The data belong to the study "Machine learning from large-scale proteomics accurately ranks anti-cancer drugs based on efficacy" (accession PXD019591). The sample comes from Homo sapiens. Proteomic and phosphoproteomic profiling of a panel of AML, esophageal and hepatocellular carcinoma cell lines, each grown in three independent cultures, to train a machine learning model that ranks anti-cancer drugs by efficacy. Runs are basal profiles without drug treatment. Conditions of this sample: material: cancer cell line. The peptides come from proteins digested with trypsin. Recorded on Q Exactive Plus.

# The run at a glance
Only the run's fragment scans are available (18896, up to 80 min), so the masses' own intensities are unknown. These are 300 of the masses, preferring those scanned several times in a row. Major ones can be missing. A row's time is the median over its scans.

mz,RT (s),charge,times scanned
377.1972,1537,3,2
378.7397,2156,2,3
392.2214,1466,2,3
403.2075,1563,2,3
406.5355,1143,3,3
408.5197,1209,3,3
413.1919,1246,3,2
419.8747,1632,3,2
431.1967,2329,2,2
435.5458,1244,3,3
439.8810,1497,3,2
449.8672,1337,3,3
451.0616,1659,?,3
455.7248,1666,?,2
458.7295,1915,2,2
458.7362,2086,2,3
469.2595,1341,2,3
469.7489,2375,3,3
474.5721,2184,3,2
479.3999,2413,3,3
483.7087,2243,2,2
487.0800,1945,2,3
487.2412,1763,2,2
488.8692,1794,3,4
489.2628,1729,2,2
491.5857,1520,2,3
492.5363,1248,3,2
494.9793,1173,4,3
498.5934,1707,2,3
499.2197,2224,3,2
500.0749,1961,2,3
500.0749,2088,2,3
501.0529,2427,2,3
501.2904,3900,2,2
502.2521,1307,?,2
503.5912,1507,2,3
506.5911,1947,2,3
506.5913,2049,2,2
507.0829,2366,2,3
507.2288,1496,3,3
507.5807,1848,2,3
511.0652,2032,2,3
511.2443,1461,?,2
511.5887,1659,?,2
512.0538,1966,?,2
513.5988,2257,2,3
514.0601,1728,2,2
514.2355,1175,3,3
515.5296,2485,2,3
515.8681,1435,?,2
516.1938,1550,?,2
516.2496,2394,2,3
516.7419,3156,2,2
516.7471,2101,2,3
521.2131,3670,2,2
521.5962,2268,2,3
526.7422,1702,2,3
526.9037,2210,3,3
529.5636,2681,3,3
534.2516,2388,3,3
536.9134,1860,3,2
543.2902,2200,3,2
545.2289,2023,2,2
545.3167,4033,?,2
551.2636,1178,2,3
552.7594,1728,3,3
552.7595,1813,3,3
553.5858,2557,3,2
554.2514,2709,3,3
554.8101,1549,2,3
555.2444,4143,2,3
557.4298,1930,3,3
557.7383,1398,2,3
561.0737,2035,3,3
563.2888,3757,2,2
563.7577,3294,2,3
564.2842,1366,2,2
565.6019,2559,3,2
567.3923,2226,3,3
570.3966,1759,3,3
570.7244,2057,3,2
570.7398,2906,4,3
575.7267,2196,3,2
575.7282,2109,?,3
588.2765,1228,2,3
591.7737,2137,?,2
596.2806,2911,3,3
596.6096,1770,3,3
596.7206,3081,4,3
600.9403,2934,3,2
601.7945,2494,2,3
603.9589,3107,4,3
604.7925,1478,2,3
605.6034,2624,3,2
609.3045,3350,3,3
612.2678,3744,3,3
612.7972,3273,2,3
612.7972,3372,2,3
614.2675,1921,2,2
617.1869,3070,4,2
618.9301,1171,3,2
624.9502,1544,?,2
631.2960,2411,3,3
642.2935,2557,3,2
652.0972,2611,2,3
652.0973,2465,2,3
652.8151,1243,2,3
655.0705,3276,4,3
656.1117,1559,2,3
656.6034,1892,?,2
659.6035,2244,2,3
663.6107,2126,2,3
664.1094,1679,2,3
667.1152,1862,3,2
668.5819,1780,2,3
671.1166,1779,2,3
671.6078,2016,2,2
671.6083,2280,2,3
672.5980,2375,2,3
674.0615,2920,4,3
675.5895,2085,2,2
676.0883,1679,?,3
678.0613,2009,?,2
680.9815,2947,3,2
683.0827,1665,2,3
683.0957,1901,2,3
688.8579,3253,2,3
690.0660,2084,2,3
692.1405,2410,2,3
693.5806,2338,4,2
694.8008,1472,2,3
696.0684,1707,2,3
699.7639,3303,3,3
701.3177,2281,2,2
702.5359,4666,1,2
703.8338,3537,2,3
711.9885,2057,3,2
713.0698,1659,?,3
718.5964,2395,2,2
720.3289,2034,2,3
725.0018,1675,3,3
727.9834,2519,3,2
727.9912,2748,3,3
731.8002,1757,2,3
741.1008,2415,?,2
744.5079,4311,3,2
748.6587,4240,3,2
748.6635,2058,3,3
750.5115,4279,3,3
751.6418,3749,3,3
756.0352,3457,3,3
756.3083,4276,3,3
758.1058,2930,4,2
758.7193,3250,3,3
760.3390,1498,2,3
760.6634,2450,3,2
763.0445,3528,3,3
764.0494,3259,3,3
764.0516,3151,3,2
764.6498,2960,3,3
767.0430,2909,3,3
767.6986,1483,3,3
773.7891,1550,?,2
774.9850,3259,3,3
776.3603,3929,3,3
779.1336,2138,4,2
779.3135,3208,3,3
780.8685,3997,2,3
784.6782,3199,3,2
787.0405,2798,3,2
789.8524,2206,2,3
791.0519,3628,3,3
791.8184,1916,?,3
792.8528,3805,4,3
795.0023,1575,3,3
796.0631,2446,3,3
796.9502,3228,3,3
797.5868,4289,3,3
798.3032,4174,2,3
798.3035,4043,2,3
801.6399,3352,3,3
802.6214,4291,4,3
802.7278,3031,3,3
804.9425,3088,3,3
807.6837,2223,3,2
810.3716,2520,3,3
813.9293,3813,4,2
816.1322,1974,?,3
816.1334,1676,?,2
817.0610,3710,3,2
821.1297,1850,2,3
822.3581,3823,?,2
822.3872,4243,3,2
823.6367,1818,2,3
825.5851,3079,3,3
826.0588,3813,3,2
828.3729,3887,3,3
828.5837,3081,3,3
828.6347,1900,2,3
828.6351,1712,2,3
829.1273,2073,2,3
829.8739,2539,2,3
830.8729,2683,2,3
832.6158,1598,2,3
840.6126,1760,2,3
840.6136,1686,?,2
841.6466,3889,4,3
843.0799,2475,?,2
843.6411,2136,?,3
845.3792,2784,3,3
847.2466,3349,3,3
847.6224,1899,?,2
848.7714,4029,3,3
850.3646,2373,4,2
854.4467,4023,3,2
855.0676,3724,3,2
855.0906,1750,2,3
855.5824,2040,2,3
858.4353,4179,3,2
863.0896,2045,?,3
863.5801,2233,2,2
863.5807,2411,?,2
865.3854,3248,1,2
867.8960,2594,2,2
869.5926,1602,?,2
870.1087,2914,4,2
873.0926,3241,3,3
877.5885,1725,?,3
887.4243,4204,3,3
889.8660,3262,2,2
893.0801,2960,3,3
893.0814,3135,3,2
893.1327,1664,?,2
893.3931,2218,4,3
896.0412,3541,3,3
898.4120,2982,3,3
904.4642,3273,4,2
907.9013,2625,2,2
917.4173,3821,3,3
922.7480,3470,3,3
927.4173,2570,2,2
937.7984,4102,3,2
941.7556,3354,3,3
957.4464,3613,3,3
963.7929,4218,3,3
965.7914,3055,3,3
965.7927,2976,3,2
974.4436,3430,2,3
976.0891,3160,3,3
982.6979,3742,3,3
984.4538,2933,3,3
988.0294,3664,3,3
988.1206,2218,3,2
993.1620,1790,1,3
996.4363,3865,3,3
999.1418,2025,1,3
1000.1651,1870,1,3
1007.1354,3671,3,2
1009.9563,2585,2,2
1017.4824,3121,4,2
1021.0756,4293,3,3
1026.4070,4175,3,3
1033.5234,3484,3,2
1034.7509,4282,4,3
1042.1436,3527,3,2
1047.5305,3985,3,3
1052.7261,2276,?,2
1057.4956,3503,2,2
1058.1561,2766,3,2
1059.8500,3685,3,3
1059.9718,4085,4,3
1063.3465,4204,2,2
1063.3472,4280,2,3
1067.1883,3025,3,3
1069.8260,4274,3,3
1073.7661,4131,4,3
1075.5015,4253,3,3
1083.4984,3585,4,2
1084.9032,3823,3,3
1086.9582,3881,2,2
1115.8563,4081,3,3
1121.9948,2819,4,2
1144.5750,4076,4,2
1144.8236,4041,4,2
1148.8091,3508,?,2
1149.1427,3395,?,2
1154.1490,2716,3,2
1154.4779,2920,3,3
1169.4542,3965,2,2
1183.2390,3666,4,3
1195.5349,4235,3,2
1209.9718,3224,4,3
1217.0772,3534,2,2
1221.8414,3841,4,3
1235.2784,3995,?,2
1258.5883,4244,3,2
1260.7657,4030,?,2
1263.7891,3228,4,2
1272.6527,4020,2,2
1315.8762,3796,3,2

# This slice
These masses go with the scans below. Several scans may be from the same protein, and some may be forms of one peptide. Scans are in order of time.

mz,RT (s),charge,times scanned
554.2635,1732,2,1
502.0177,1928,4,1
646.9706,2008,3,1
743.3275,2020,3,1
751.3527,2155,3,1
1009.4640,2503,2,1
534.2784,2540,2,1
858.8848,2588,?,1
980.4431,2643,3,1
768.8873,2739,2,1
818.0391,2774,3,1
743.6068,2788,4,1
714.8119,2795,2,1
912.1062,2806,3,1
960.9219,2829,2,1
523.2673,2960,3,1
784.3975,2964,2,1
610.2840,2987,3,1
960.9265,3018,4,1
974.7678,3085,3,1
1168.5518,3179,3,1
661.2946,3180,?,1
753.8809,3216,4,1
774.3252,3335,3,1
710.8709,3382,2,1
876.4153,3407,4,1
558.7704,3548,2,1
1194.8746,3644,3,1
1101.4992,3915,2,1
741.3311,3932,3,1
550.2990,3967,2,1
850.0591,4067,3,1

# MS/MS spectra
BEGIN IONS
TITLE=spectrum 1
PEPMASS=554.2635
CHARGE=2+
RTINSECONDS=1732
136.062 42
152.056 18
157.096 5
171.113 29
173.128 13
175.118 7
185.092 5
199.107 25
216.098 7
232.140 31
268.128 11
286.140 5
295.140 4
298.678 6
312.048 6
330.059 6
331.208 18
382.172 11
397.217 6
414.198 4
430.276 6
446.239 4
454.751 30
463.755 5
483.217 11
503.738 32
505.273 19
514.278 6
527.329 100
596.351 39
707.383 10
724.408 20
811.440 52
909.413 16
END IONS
Putative IDs: {"TPSQS[+79.9663]PVVGR": 0.99}
Peak annotations: 175.118 y1, 232.140 y2, 331.208 y3, 430.276 y4, 527.329 y5, 909.413 y8, 503.738 y9++, 199.107 b2, 286.140 b3, 414.198 b4, 596.351 y6-H3PO4, 298.678 y6-H3PO4++, 724.408 y7-H3PO4, 811.440 y8-H3PO4, 454.751 y9-H3PO4++, 268.128 b3-H2O, 483.217 b5-H3PO4, 171.113 a2, 505.273 parent-H3PO4++, 157.096 internal VG, 185.092 internal PS, 216.098 internal SQ

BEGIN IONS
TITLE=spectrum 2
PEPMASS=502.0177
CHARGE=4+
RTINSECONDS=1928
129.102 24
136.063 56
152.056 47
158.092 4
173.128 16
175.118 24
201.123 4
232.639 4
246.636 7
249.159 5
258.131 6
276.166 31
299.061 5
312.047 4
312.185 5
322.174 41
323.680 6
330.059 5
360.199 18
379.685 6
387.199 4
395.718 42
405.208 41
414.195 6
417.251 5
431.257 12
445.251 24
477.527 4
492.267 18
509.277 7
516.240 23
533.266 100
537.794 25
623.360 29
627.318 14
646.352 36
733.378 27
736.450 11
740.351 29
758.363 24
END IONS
Putative IDs: {"RTPHVQAVQGPLGS[+79.9663]PPKR": 0.99}
Peak annotations: 175.118 y1, 249.159 y4++, 492.267 b4, 246.636 b4++, 360.199 b6++, 395.718 b7++, 445.251 b8++, 509.277 b9++, 537.794 b10++, 158.092 y1-NH3, 623.360 y6-H3PO4, 312.185 y6-H3PO4++, 736.450 y7-H3PO4, 417.251 y8-H3PO4++, 387.199 b7-NH3++, 477.527 parent-H3PO4++++

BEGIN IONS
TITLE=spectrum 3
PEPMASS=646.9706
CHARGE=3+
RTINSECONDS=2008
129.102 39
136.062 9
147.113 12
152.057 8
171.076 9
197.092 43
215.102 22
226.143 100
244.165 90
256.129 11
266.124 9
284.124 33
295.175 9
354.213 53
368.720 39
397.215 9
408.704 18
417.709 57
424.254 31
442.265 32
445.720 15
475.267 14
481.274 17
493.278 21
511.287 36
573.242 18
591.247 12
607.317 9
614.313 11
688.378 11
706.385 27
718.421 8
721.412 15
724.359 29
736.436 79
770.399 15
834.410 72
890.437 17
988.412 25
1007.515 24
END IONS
Putative IDs: {"[+42.0106]-ATSPQKS[+79.9663]PSVPKS[+79.9663]PTPK": 0.75, "[+42.0106]-ATSPQKS[+79.9663]PSVPKSPT[+79.9663]PK": 0.15}
The peaks do not settle the modification site.
Peak annotations, taking the likeliest candidate: 147.113 y1, 244.165 y2, 442.265 y4, 834.410 y7, 417.709 y7++, 215.102 b2, 129.102 y1-H2O, 424.254 y4-H2O, 511.287 y5-H3PO4, 591.247 y5-H2O, 736.436 y7-H3PO4, 368.720 y7-H3PO4++, 408.704 y7-H2O++, 770.399 y14-H3PO4++, 197.092 b2-H2O, 284.124 b3-H2O, 724.359 b7-H3PO4, 988.412 b9-H2O, 1007.515 b10-H3PO4, 614.313 parent-H3PO4+++, 354.213 internal PQK

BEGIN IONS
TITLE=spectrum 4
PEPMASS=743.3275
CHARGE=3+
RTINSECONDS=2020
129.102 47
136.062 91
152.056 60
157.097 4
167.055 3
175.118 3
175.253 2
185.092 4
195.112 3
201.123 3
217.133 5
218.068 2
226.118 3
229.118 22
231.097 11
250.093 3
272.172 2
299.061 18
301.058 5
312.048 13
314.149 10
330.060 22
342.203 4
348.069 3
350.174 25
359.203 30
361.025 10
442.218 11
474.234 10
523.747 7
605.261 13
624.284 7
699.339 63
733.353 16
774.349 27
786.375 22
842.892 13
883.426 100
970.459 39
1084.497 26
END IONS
Putative IDs: {"KTEMDKS[+79.9663]PFNSPSPQDSPR": 0.99}
Peak annotations: 175.118 y1, 272.172 y2, 359.203 y3, 474.234 y4, 699.339 y6, 350.174 y6++, 786.375 y7, 883.426 y8, 442.218 y8++, 970.459 y9, 1084.497 y10, 605.261 b5, 733.353 b6, 523.747 b9-H3PO4++, 624.284 b11-H3PO4++, 157.097 internal SP-CO, 185.092 internal SP, 226.118 internal PQ, 231.097 internal TE

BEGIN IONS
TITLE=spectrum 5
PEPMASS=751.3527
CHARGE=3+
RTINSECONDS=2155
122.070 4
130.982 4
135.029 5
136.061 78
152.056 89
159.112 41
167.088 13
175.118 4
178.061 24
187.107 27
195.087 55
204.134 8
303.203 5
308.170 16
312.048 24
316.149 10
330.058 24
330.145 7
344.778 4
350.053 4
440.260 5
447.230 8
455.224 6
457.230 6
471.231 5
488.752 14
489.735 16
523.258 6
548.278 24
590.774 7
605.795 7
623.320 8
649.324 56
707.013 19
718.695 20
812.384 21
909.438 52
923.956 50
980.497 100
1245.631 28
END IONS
Putative IDs: {"GHLSRPEAQSLS[+79.9663]PYTTSANR": 0.70, "GHLSRPEAQS[+79.9663]LSPYTTSANR": 0.25}
The peaks do not settle the modification site.
Peak annotations, taking the likeliest candidate: 175.118 y1, 447.230 y4, 548.278 y5, 649.324 y6, 812.384 y7, 909.438 y8, 455.224 y8++, 195.087 b2, 308.170 b3, 488.752 b9++, 489.735 y9-H3PO4++, 923.956 y17-H3PO4++, 980.497 y18-H3PO4++, 523.258 b10-H2O++, 1245.631 b12-H3PO4, 623.320 b12-H3PO4++, 718.695 parent-H3PO4+++

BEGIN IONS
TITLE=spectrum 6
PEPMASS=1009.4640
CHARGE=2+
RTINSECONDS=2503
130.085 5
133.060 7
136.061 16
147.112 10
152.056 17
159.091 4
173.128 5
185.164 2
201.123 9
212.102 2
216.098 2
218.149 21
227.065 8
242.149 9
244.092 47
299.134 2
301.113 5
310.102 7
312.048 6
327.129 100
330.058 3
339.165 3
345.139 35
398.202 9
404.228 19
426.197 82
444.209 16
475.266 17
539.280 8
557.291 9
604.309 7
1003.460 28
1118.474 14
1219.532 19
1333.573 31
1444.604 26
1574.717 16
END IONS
Putative IDs: {"DQTVIQNTDGNNNEAWAK": 0.99}
Peak annotations: 147.112 y1, 218.149 y2, 404.228 y3, 475.266 y4, 604.309 y5, 1003.460 y9, 1118.474 y10, 1219.532 y11, 1333.573 y12, 1574.717 y14, 244.092 b2, 345.139 b3, 444.209 b4, 557.291 b5, 130.085 y1-NH3, 201.123 y2-NH3, 1444.604 y13-NH3, 227.065 b2-NH3, 327.129 b3-H2O, 426.197 b4-H2O, 539.280 b5-H2O, 216.098 a2, 242.149 internal IQ, 159.091 imm W

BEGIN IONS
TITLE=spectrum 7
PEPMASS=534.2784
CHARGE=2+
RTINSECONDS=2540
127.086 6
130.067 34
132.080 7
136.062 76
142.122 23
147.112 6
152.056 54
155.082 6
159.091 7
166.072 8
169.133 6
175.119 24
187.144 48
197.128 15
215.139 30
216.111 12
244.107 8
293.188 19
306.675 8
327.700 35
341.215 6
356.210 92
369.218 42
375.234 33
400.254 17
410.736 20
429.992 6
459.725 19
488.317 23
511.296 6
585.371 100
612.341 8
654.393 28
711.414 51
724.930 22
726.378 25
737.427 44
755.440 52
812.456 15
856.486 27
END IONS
Putative IDs: {"ITTS[+79.9663]PITVR": 0.99}
Peak annotations: 175.119 y1, 375.234 y3, 488.317 y4, 585.371 y5, 293.188 y5++, 215.139 b2, 654.393 y6-H3PO4, 327.700 y6-H3PO4++, 755.440 y7-H3PO4, 856.486 y8-H3PO4, 197.128 b2-H2O, 187.144 a2

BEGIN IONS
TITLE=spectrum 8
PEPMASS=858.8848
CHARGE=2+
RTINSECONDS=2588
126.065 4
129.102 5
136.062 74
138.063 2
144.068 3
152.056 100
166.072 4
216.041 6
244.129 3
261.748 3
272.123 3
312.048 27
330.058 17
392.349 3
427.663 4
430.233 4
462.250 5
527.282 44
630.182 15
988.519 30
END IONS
Putative IDs: {"DGVY[+79.9663]DVPLHNPPDAK": 0.90}
Peak annotations: 430.233 y4, 527.282 y5, 988.519 y9, 272.123 b3, 630.182 b5, 129.102 y1-H2O, 244.129 a3, 216.041 imm Y(ph)

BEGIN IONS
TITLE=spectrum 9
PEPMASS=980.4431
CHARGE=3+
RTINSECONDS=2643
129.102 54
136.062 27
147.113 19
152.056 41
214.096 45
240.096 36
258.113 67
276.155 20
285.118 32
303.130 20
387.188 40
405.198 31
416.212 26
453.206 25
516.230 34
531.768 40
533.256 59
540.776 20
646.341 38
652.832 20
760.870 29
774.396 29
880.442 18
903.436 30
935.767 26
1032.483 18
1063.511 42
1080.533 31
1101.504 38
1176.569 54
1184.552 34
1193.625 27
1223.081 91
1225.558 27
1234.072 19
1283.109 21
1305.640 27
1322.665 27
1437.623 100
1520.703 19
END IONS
Putative IDs: {"QEVNPVRQEIESETTS[+79.9663]EEQIQEEK": 0.65, "QEVNPVRQEIES[+79.9663]ETTSEEQIQEEK": 0.25}
The peaks do not settle the modification site.
Peak annotations, taking the likeliest candidate: 147.113 y1, 276.155 y2, 405.198 y3, 533.256 y4, 646.341 y5, 774.396 y6, 903.436 y7, 1032.483 y8, 1080.533 b9, 540.776 b9++, 1193.625 b10, 1322.665 b11, 129.102 y1-H2O, 387.188 y3-H2O, 516.230 y4-NH3, 1101.504 y9-H3PO4, 240.096 b2-H2O, 453.206 b4-H2O, 1063.511 b9-NH3, 531.768 b9-H2O++, 1305.640 b11-NH3, 652.832 b11-H2O++, 760.870 b13-H2O++

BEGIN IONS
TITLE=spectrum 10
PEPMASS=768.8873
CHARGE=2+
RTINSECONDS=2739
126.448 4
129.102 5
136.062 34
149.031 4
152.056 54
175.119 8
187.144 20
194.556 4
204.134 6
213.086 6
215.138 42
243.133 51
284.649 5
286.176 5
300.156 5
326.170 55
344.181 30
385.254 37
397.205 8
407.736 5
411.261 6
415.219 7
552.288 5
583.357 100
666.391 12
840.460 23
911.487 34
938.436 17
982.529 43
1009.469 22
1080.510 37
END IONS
Putative IDs: {"IETIAASST[+79.9663]PTPIR": 0.85, "IETIAAS[+79.9663]STPTPIR": 0.05, "IETIAASS[+79.9663]TPTPIR": 0.05}
The peaks do not settle the modification site.
Peak annotations, taking the likeliest candidate: 175.119 y1, 385.254 y3, 583.357 y5, 938.436 y8, 1009.469 y9, 1080.510 y10, 243.133 b2, 344.181 b3, 666.391 y6-H3PO4, 840.460 y8-H3PO4, 911.487 y9-H3PO4, 982.529 y10-H3PO4, 326.170 b3-H2O, 215.138 a2, 286.176 internal TIA, 415.219 internal ETIA

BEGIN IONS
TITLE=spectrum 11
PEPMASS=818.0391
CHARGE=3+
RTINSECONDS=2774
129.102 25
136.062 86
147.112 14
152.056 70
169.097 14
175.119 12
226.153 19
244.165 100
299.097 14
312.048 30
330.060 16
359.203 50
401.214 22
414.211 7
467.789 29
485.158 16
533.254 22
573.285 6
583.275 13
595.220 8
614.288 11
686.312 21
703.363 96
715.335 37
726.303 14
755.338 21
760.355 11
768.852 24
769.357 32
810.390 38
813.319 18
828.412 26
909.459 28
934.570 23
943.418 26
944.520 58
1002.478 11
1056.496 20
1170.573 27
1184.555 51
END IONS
Putative IDs: {"LYHPDSTELQPASSLTSGS[+79.9663]PER": 0.55, "LYHPDSTELQPASSLTS[+79.9663]GSPER": 0.30}
The peaks do not settle the modification site.
Peak annotations, taking the likeliest candidate: 175.119 y1, 401.214 y3, 813.319 y7, 755.338 y14++, 414.211 b3, 943.418 b8, 1056.496 b9, 1184.555 b10, 614.288 y6-H3PO4, 715.335 y7-H3PO4, 828.412 y8-H3PO4, 1002.478 y10-H3PO4, 1170.573 y12-H3PO4

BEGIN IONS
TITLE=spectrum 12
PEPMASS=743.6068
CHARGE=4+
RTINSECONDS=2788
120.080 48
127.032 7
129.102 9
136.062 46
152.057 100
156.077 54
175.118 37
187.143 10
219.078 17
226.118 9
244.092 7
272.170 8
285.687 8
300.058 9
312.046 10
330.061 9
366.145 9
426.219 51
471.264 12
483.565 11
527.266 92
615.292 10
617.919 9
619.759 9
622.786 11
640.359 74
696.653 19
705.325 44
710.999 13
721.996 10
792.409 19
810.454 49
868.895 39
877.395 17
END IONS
Putative IDs: {"DTTLIRHS[+79.9663]PQPSPSSSFNEGLLTGGHR": 0.20, "DT[+79.9663]TLIRHSPQPSPSSSFNEGLLTGGHR": 0.15, "DTTLIRHSPQPS[+79.9663]PSSSFNEGLLTGGHR": 0.10, "DTT[+79.9663]LIRHSPQPSPSSSFNEGLLTGGHR": 0.05}
The peaks do not settle the modification site.
Peak annotations, taking the likeliest candidate: 175.118 y1, 426.219 y4, 527.266 y5, 810.454 y8, 615.292 b10++, 877.395 b16-H2O++, 226.118 internal PQ, 244.092 internal NE, 120.080 imm F

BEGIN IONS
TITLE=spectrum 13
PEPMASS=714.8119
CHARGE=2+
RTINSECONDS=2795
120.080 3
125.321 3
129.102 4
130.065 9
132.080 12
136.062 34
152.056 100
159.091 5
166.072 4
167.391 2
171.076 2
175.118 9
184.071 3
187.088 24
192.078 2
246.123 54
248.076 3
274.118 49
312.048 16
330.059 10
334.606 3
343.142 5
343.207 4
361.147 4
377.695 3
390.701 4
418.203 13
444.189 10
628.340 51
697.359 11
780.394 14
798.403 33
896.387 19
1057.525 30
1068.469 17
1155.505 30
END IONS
Putative IDs: {"SWSTATS[+79.9663]PLGGER": 0.95}
Peak annotations: 175.118 y1, 418.203 y4, 628.340 y6, 896.387 y8, 1068.469 y10, 1155.505 y11, 274.118 b2, 361.147 b3, 697.359 y7-H3PO4, 798.403 y8-H3PO4, 1057.525 y11-H3PO4, 343.142 b3-H2O, 444.189 b4-H2O, 246.123 a2, 159.091 imm W

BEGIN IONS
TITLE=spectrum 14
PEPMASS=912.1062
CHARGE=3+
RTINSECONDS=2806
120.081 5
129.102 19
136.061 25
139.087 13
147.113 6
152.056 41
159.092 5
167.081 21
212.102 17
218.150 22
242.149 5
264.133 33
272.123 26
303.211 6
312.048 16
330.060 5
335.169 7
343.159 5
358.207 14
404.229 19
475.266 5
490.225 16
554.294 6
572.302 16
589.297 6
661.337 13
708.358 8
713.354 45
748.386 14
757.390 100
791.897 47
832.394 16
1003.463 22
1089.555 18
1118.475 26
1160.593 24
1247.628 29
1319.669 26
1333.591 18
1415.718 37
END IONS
Compared with scan 6, the neutral mass is about 716.38 Da heavier. Shared peaks include scan 6's y1, y2, y3, y4, y9 and y10. Moved by the same mass: that scan's b4 to 1160.593 (b11 here).
Putative IDs: {"GDVAFVKDQTVIQNTDGNNNEAWAK": 0.99}
Peak annotations: 147.113 y1, 218.150 y2, 404.229 y3, 475.266 y4, 832.394 y7, 1003.463 y9, 1118.475 y10, 272.123 b3, 343.159 b4, 490.225 b5, 589.297 b6, 1160.593 b11, 129.102 y1-H2O, 120.081 imm F, 159.092 imm W

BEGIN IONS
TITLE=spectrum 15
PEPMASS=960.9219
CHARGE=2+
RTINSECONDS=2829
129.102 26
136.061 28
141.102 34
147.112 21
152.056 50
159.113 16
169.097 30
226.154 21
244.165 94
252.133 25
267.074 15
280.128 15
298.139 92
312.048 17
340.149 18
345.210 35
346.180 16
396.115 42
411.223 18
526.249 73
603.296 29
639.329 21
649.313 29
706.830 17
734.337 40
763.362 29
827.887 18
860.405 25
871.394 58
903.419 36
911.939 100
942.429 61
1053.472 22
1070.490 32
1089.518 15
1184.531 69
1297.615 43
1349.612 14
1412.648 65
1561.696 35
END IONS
Putative IDs: {"S[+79.9663]VELDLNQAHMEETPK": 0.99}
Peak annotations: 147.112 y1, 244.165 y2, 345.210 y3, 603.296 y5, 734.337 y6, 871.394 y7, 942.429 y8, 1070.490 y9, 1184.531 y10, 1297.615 y11, 649.313 y11++, 1412.648 y12, 706.830 y12++, 763.362 y13++, 827.887 y14++, 267.074 b2, 396.115 b3, 129.102 y1-H2O, 226.154 y2-H2O, 1053.472 y9-NH3, 169.097 b2-H3PO4, 298.139 b3-H3PO4, 411.223 b4-H3PO4, 526.249 b5-H3PO4, 639.329 b6-H3PO4, 1089.518 b10-H3PO4, 1349.612 b12-H3PO4, 911.939 parent-H3PO4++

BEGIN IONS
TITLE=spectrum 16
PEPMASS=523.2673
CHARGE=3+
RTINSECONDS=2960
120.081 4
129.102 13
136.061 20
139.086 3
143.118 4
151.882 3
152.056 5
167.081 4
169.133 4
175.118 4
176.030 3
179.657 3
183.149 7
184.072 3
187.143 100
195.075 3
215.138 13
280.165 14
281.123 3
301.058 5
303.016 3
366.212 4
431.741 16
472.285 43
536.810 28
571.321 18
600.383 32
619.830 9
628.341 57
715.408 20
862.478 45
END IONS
Putative IDs: {"TLNS[+79.9663]PIFDKPLSR": 0.99}
Peak annotations: 175.118 y1, 472.285 y4, 600.383 y5, 715.408 y6, 862.478 y7, 431.741 y7++, 536.810 y9++, 215.138 b2, 571.321 y10-H3PO4++, 628.341 y11-H3PO4++, 187.143 a2, 120.081 imm F

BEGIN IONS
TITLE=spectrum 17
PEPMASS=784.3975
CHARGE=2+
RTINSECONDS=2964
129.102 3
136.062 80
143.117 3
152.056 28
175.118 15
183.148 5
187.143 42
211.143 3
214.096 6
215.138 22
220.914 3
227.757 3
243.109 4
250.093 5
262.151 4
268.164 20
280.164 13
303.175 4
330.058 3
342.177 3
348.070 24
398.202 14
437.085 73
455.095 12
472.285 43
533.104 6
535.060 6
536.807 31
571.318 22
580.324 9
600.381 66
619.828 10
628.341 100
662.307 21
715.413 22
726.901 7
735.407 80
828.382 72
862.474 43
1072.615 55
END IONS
The same neutral mass as scan 16, in a different charge state and at about the same time. Shared peaks include that scan's b2, y1, y4, y5, y6, y7 and y9++.
Putative IDs: {"TLNS[+79.9663]PIFDKPLSR": 0.99}
Peak annotations: 175.118 y1, 262.151 y2, 472.285 y4, 600.381 y5, 715.413 y6, 862.474 y7, 1072.615 y9, 536.807 y9++, 215.138 b2, 571.318 y10-H3PO4++, 628.341 y11-H3PO4++, 398.202 b4-H3PO4, 187.143 a2, 735.407 parent-H3PO4++, 183.148 internal PI-CO, 211.143 internal PI

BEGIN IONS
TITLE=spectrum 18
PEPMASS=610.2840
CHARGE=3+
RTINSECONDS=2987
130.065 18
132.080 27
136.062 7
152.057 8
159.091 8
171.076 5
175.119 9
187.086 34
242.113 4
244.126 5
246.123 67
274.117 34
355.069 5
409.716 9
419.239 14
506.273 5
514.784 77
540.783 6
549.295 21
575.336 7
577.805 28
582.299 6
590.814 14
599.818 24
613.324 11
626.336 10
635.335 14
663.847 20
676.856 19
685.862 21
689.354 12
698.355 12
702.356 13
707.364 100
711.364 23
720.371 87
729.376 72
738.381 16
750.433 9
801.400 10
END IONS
Putative IDs: {"SWSTATS[+79.9663]PLGGERPFR": 0.98}
Peak annotations: 175.119 y1, 419.239 y3, 575.336 y4, 409.716 y7++, 514.784 y9++, 274.117 b2, 801.400 y7-NH3, 506.273 y9-NH3++, 549.295 y10-H3PO4++, 599.818 y11-H3PO4++, 635.335 y12-H3PO4++, 685.862 y13-H3PO4++, 729.376 y14-H3PO4++, 246.123 a2, 159.091 imm W

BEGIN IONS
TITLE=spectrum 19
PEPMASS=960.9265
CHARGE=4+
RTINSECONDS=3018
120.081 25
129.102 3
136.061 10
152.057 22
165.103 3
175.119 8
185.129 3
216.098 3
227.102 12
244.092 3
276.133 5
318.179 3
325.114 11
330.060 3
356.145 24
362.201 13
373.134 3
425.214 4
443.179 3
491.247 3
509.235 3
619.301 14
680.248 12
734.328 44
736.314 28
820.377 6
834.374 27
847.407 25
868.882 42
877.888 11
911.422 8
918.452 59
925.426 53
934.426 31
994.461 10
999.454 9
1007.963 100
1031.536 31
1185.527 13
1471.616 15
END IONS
Putative IDs: {"DTEVGHQAHEHTEPVS[+79.9663]LFPEESSGEIAIDQESQK": 0.40, "DTEVGHQAHEHTEPVSLFPEESS[+79.9663]GEIAIDQESQK": 0.30, "DTEVGHQAHEHTEPVSLFPEES[+79.9663]SGEIAIDQESQK": 0.15}
The peaks do not settle the modification site.
Peak annotations, taking the likeliest candidate: 362.201 y3, 491.247 y4, 619.301 y5, 734.328 y6, 847.407 y7, 918.452 y8, 1031.536 y9, 1185.527 y21++, 1471.616 b13, 736.314 b13++, 834.374 b15++, 129.102 y1-H2O, 868.882 b16-H3PO4++, 925.426 b17-H3PO4++, 185.129 internal IA, 216.098 internal SQ, 227.102 internal EP, 244.092 internal DQ, 356.145 internal PEE, 373.134 internal DQE, 443.179 internal PEES, 120.081 imm F

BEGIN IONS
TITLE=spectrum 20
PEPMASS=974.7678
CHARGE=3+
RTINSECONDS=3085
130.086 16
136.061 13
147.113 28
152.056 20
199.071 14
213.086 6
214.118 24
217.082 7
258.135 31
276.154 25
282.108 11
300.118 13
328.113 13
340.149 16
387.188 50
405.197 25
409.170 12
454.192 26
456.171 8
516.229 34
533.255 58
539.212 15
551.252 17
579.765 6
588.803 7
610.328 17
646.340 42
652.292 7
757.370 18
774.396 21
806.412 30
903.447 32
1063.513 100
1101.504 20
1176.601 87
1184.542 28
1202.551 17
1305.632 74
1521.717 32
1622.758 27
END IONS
Putative IDs: {"[-17.0265]-QEVNPVRQEIESETTS[+79.9663]EEQIQEEK": 0.90, "[-17.0265]-QEVNPVRQEIESETT[+79.9663]SEEQIQEEK": 0.05}
The peaks do not settle the modification site.
Peak annotations, taking the likeliest candidate: 147.113 y1, 276.154 y2, 405.197 y3, 533.255 y4, 646.340 y5, 774.396 y6, 903.447 y7, 340.149 b3, 454.192 b4, 551.252 b5, 806.412 b7, 1063.513 b9, 1176.601 b10, 588.803 b10++, 1305.632 b11, 1521.717 b13, 1622.758 b14, 130.086 y1-NH3, 387.188 y3-H2O, 516.229 y4-NH3, 757.370 y6-NH3, 1101.504 y9-H3PO4, 1202.551 y10-H3PO4, 213.086 a2, 199.071 internal ES-H2O, 214.118 internal VN, 217.082 internal ES, 610.328 internal PVRQE

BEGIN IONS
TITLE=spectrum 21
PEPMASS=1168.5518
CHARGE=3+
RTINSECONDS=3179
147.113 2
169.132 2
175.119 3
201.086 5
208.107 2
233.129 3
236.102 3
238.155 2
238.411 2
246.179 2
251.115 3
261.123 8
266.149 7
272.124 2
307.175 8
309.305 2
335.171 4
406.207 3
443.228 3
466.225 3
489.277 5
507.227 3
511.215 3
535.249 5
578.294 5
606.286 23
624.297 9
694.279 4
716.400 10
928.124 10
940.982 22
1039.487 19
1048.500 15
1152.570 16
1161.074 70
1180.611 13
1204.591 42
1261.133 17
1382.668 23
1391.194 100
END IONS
Putative IDs: {"AEASSPVPYLSPET[+79.9663]NPASSTSAVNHNVNLTNVR": 0.35, "AEASSPVPYLS[+79.9663]PETNPASSTSAVNHNVNLTNVR": 0.25, "AEASS[+79.9663]PVPYLSPETNPASSTSAVNHNVNLTNVR": 0.10, "AEASSPVPYLSPETNPASSTS[+79.9663]AVNHNVNLTNVR": 0.05}
The peaks do not settle the modification site.
Peak annotations, taking the likeliest candidate: 175.119 y1, 489.277 y4, 716.400 y6, 1180.611 y10, 940.982 y18++, 201.086 b2, 272.124 b3, 1152.570 y22-H3PO4++, 1382.668 y26-H3PO4++, 624.297 b7-H2O

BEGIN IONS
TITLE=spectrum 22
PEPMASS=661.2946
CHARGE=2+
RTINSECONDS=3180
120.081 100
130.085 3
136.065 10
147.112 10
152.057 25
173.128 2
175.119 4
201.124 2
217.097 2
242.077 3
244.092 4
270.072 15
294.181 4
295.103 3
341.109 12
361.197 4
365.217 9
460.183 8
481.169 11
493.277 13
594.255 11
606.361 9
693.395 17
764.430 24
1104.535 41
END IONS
Putative IDs: {"FS[+79.9663]DGAASIQAFK": 0.99}
Peak annotations: 147.112 y1, 294.181 y2, 365.217 y3, 493.277 y4, 606.361 y5, 693.395 y6, 764.430 y7, 130.085 y1-NH3, 217.097 b2-H3PO4, 460.183 b5-H3PO4, 173.128 internal SI-CO, 201.124 internal SI, 244.092 internal DGA, 120.081 imm F

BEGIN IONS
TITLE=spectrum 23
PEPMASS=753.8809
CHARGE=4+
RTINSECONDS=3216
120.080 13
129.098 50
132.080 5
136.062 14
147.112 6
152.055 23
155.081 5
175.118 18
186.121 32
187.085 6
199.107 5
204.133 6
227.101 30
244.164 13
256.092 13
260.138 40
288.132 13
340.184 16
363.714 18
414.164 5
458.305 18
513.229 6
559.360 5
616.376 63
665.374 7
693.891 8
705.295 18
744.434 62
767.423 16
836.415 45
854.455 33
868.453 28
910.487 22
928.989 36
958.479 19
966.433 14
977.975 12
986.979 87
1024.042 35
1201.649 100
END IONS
Putative IDs: {"S[+79.9663]TENVNKLPELSSFGKPSSSVQGTGLIR": 0.55, "ST[+79.9663]ENVNKLPELSSFGKPSSSVQGTGLIR": 0.30}
The peaks do not settle the modification site.
Peak annotations, taking the likeliest candidate: 175.118 y1, 458.305 y4, 559.360 y5, 616.376 y6, 744.434 y7, 1201.649 y12, 665.374 y13++, 693.891 y14++, 767.423 y15++, 854.455 y17++, 1024.042 y20++, 966.433 b8, 363.714 y7-H2O++, 414.164 b4-H3PO4, 513.229 b5-H3PO4, 868.453 b8-H3PO4, 186.121 internal GK, 199.107 internal PE-CO, 227.101 internal PE, 340.184 internal LPE, 120.080 imm F

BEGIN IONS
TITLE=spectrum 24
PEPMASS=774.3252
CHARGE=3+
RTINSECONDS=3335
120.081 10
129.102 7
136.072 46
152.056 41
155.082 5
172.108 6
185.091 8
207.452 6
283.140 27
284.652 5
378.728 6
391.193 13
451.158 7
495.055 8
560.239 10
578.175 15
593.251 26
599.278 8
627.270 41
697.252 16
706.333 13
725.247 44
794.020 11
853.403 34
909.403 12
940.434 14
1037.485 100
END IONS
Putative IDs: {"HS[+79.9663]C[+57.0215]IFPGQYNPSFISDESR": 0.99}
Peak annotations: 391.193 y3, 593.251 y5, 706.333 y6, 853.403 y7, 940.434 y8, 1037.485 y9, 578.175 b4, 725.247 b5, 627.270 b5-H3PO4, 909.403 b8-H3PO4, 697.252 a5, 155.082 internal PG, 185.091 internal PS, 283.140 internal PGQ, 120.081 imm F

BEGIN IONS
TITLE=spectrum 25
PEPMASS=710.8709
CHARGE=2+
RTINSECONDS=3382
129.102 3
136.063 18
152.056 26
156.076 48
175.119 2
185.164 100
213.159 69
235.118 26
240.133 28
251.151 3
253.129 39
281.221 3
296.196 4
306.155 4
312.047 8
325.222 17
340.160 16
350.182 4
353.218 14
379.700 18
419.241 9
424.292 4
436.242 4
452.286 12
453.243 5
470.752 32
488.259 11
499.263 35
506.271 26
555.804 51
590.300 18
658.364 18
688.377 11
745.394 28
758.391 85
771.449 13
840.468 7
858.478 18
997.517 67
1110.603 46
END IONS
Putative IDs: {"LVIGS[+79.9663]LPAHLSPH": 0.99}
Peak annotations: 156.076 y1, 253.129 y2, 340.160 y3, 453.243 y4, 590.300 y5, 758.391 y7, 379.700 y7++, 436.242 y8++, 213.159 b2, 235.118 y2-H2O, 470.752 y9-H3PO4++, 997.517 y10-H3PO4, 499.263 y10-H3PO4++, 1110.603 y11-H3PO4, 555.804 y11-H3PO4++, 452.286 b5-H3PO4, 185.164 a2, 251.151 internal HL, 306.155 internal PAH, 419.241 internal LPAH, 506.271 internal PAHLS

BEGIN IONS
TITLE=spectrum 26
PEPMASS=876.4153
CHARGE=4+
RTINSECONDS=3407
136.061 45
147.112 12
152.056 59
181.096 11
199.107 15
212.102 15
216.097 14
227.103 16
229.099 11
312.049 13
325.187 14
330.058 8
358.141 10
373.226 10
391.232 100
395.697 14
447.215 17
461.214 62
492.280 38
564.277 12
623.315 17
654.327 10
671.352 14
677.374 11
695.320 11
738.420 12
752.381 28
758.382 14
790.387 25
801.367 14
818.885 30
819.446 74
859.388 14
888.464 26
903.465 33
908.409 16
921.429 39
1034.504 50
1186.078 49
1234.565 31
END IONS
Putative IDs: {"MPEANQLHLPNLNSQVDSPSSEKS[+79.9663]PVMTPFK": 0.70, "MPEANQLHLPNLNSQVDS[+79.9663]PSSEKSPVMTPFK": 0.15}
The peaks do not settle the modification site.
Peak annotations, taking the likeliest candidate: 147.112 y1, 391.232 y3, 492.280 y4, 623.315 y5, 819.446 y7, 801.367 y14++, 908.409 y16++, 229.099 b2, 358.141 b3, 921.429 b8, 461.214 b8++, 1034.504 b9, 888.464 y8-H3PO4, 752.381 y14-H3PO4++, 1186.078 y22-H3PO4++, 181.096 internal TP-H2O, 199.107 internal TP, 212.102 internal PN, 216.097 internal SQ, 227.103 internal PE, 325.187 internal LPN

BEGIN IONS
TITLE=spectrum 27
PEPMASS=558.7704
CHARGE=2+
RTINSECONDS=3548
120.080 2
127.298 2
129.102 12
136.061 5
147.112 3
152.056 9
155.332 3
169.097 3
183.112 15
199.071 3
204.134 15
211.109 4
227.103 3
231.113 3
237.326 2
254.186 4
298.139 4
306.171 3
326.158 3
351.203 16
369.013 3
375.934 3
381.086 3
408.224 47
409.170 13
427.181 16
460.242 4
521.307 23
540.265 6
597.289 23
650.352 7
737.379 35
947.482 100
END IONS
Putative IDs: {"VS[+79.9663]LSEIGFGK": 0.99}
Peak annotations: 147.112 y1, 204.134 y2, 351.203 y3, 408.224 y4, 521.307 y5, 650.352 y6, 737.379 y7, 129.102 y1-H2O, 460.242 y9-H3PO4++, 169.097 b2-H3PO4, 120.080 imm F

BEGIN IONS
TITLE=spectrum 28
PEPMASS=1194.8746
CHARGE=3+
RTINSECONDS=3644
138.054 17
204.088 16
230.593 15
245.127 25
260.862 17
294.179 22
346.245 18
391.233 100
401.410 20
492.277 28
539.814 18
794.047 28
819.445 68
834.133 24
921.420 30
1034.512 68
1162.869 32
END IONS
Putative IDs: {"MPEANQLHLPNLNSQVDS[+79.9663]PSSEKS[+79.9663]PVMTPFK": 0.20, "MPEANQLHLPNLNSQVDS[+79.9663]PSS[+79.9663]EKSPVMTPFK": 0.05, "MPEANQLHLPNLNS[+79.9663]QVDS[+79.9663]PSSEKSPVMTPFK": 0.05, "MPEANQLHLPNLNSQVDS[+79.9663]PS[+79.9663]SEKSPVMTPFK": 0.05}
The peaks do not settle the modification site.
Peak annotations, taking the likeliest candidate: 294.179 y2, 391.233 y3, 492.277 y4, 819.445 y7, 921.420 b8, 1034.512 b9, 245.127 internal PF

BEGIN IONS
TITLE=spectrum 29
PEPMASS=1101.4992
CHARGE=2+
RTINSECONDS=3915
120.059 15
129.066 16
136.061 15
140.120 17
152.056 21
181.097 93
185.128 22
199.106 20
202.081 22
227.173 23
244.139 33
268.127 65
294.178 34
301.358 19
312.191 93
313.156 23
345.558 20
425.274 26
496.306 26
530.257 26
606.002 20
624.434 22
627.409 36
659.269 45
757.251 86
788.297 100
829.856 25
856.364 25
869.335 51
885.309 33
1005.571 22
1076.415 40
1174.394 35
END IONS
Putative IDs: {"RSS[+79.9663]SSGDQSSDSLNSPTLLAL": 0.30, "RSSSS[+79.9663]GDQSSDSLNSPTLLAL": 0.20, "RS[+79.9663]SSSGDQSSDSLNSPTLLAL": 0.20, "RSSS[+79.9663]SGDQSSDSLNSPTLLAL": 0.15}
The peaks do not settle the modification site.
Peak annotations, taking the likeliest candidate: 627.409 y6, 244.139 b2, 757.251 b7, 885.309 b8, 1174.394 b11, 788.297 b15++, 185.128 y2-H2O, 313.156 b3-H3PO4, 659.269 b7-H3PO4, 1076.415 b11-H3PO4, 294.178 internal PTL-H2O, 312.191 internal PTL, 425.274 internal PTLL

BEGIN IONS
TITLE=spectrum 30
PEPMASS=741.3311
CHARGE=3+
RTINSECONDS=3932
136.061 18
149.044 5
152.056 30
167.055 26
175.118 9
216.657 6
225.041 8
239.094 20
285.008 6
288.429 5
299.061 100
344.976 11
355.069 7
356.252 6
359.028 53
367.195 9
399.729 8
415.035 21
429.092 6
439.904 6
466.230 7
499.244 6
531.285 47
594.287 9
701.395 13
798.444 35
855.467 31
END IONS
Putative IDs: {"DS[+79.9663]PLAQLADSC[+57.0215]EGPGLGALDR": 0.85}
Peak annotations: 175.118 y1, 531.285 y5, 701.395 y7, 798.444 y8, 399.729 y8++, 855.467 y9, 466.230 b5-H3PO4, 594.287 b6-H3PO4

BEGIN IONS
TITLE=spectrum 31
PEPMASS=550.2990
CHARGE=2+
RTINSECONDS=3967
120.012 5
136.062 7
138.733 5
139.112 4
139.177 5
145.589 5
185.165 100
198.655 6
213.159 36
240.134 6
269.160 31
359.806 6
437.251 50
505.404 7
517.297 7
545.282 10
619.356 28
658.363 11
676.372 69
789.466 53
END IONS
Against scan 25, the neutral mass is about 321.14 Da lighter. The peaks in common include scan 25's b2. Moved by the same mass: scan 25's y5 to 269.160 (y2 here), y7 to 437.251 (y4 here).
Putative IDs: {"LVIGS[+79.9663]LPAHL": 0.99}
Peak annotations: 269.160 y2, 437.251 y4, 213.159 b2, 619.356 y6-H3PO4, 676.372 y7-H3PO4, 789.466 y8-H3PO4, 185.165 a2

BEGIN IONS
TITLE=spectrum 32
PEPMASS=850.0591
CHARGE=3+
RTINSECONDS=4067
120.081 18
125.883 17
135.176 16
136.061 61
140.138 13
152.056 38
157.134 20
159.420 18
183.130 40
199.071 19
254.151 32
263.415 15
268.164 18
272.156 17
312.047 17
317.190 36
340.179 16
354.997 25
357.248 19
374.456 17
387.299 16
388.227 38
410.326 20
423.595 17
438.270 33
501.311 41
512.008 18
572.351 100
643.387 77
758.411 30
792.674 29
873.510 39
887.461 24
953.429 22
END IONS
Putative IDs: {"LSAITMALQYGSES[+79.9663]EEDAALAAAR": 0.45, "LSAITMALQYGS[+79.9663]ESEEDAALAAAR": 0.20, "LSAITMALQY[+79.9663]GSESEEDAALAAAR": 0.10, "LSAIT[+79.9663]MALQYGSESEEDAALAAAR": 0.10}
The peaks do not settle the modification site.
Peak annotations, taking the likeliest candidate: 317.190 y3, 388.227 y4, 501.311 y5, 572.351 y6, 643.387 y7, 758.411 y8, 887.461 y9, 272.156 b3, 254.151 b3-H2O

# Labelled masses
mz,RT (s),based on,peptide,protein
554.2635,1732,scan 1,TPSQS[+79.9663]PVVGR,AGFG1
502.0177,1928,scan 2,RTPHVQAVQGPLGS[+79.9663]PPKR,PLEC
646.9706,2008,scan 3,[+42.0106]-ATSPQKS[+79.9663]PSVPKS[+79.9663]PTPK (site uncertain),PARVA
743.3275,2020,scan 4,KTEMDKS[+79.9663]PFNSPSPQDSPR,NFIC
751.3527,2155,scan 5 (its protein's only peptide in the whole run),GHLSRPEAQSLS[+79.9663]PYTTSANR (site uncertain),MTA2 (rests on one peptide)
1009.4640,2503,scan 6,DQTVIQNTDGNNNEAWAK,"TF of Bos taurus, a contaminant"
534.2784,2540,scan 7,ITTS[+79.9663]PITVR,LATS1
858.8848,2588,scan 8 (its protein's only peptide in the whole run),DGVY[+79.9663]DVPLHNPPDAK,NEDD9 (rests on one peptide)
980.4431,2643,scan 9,QEVNPVRQEIESETTS[+79.9663]EEQIQEEK (site uncertain),VCAN
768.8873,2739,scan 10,IETIAASST[+79.9663]PTPIR (site uncertain),AGAP3
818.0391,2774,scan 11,LYHPDSTELQPASSLTSGS[+79.9663]PER (site uncertain),LRIG1
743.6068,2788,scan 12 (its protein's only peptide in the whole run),DTTLIRHS[+79.9663]PQPSPSSSFNEGLLTGGHR (only a guess),"AMOTL2, if the peptide is right (rests on one peptide)"
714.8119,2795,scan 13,SWSTATS[+79.9663]PLGGER,LIMCH1
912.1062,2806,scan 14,GDVAFVKDQTVIQNTDGNNNEAWAK,"TF of Bos taurus, a contaminant"
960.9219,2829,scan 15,S[+79.9663]VELDLNQAHMEETPK,MELK
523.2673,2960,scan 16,TLNS[+79.9663]PIFDKPLSR,CDK16
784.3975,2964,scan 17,TLNS[+79.9663]PIFDKPLSR,CDK16
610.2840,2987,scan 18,SWSTATS[+79.9663]PLGGERPFR,LIMCH1
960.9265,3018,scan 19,DTEVGHQAHEHTEPVS[+79.9663]LFPEESSGEIAIDQESQK (site uncertain),VCAN
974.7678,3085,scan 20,[-17.0265]-QEVNPVRQEIESETTS[+79.9663]EEQIQEEK (site uncertain),VCAN
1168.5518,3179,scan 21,AEASSPVPYLSPET[+79.9663]NPASSTSAVNHNVNLTNVR (only a guess),"TJP1, if the peptide is right"
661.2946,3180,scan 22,FS[+79.9663]DGAASIQAFK,SIK3
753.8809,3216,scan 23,S[+79.9663]TENVNKLPELSSFGKPSSSVQGTGLIR (site uncertain),ARHGAP12
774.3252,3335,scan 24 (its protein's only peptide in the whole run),HS[+79.9663]C[+57.0215]IFPGQYNPSFISDESR,HEG1 (rests on one peptide)
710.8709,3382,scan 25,LVIGS[+79.9663]LPAHLSPH,ZNRF2
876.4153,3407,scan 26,MPEANQLHLPNLNSQVDSPSSEKS[+79.9663]PVMTPFK (site uncertain),a variant or close relative of LIMCH1
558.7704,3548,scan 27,VS[+79.9663]LSEIGFGK,CDK16
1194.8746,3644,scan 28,MPEANQLHLPNLNSQVDS[+79.9663]PSSEKS[+79.9663]PVMTPFK (only a guess),"a variant or close relative of LIMCH1, if the peptide is right"
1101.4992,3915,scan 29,RSS[+79.9663]SSGDQSSDSLNSPTLLAL (site uncertain),FOSL2
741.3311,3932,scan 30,DS[+79.9663]PLAQLADSC[+57.0215]EGPGLGALDR,WWC3
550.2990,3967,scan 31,LVIGS[+79.9663]LPAHL,ZNRF2
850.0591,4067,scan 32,LSAITMALQYGSES[+79.9663]EEDAALAAAR (site uncertain),PBRM1

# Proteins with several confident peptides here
- Scans 6 and 14: 2 peptides of Serotransferrin (TF, Q29443, Bos taurus), a common contaminant. These scans cover residues 554-578 of its 704 residues.
- Scans 9, 19 and 20: 2 peptides of Versican core protein (VCAN, P13611). These scans cover residues 1526-1559 and 2101-2124 of its 3396 residues.
- Scans 13, 18 and 26: 3 peptides of LIM and calponin homology domains-containing protein 1 (LIMCH1, Q9UPQ0) or of its close relatives. Scan 28 may belong here too.
- Scans 16, 17 and 27: 2 peptides of Cyclin-dependent kinase 16 (CDK16, Q00536). These scans cover residues 135-147 and 152-161 of its 496 residues.
- Scans 25 and 31: 2 peptides of E3 ubiquitin-protein ligase ZNRF2 (ZNRF2, Q8NHG8). These scans cover residues 141-153 of its 242 residues.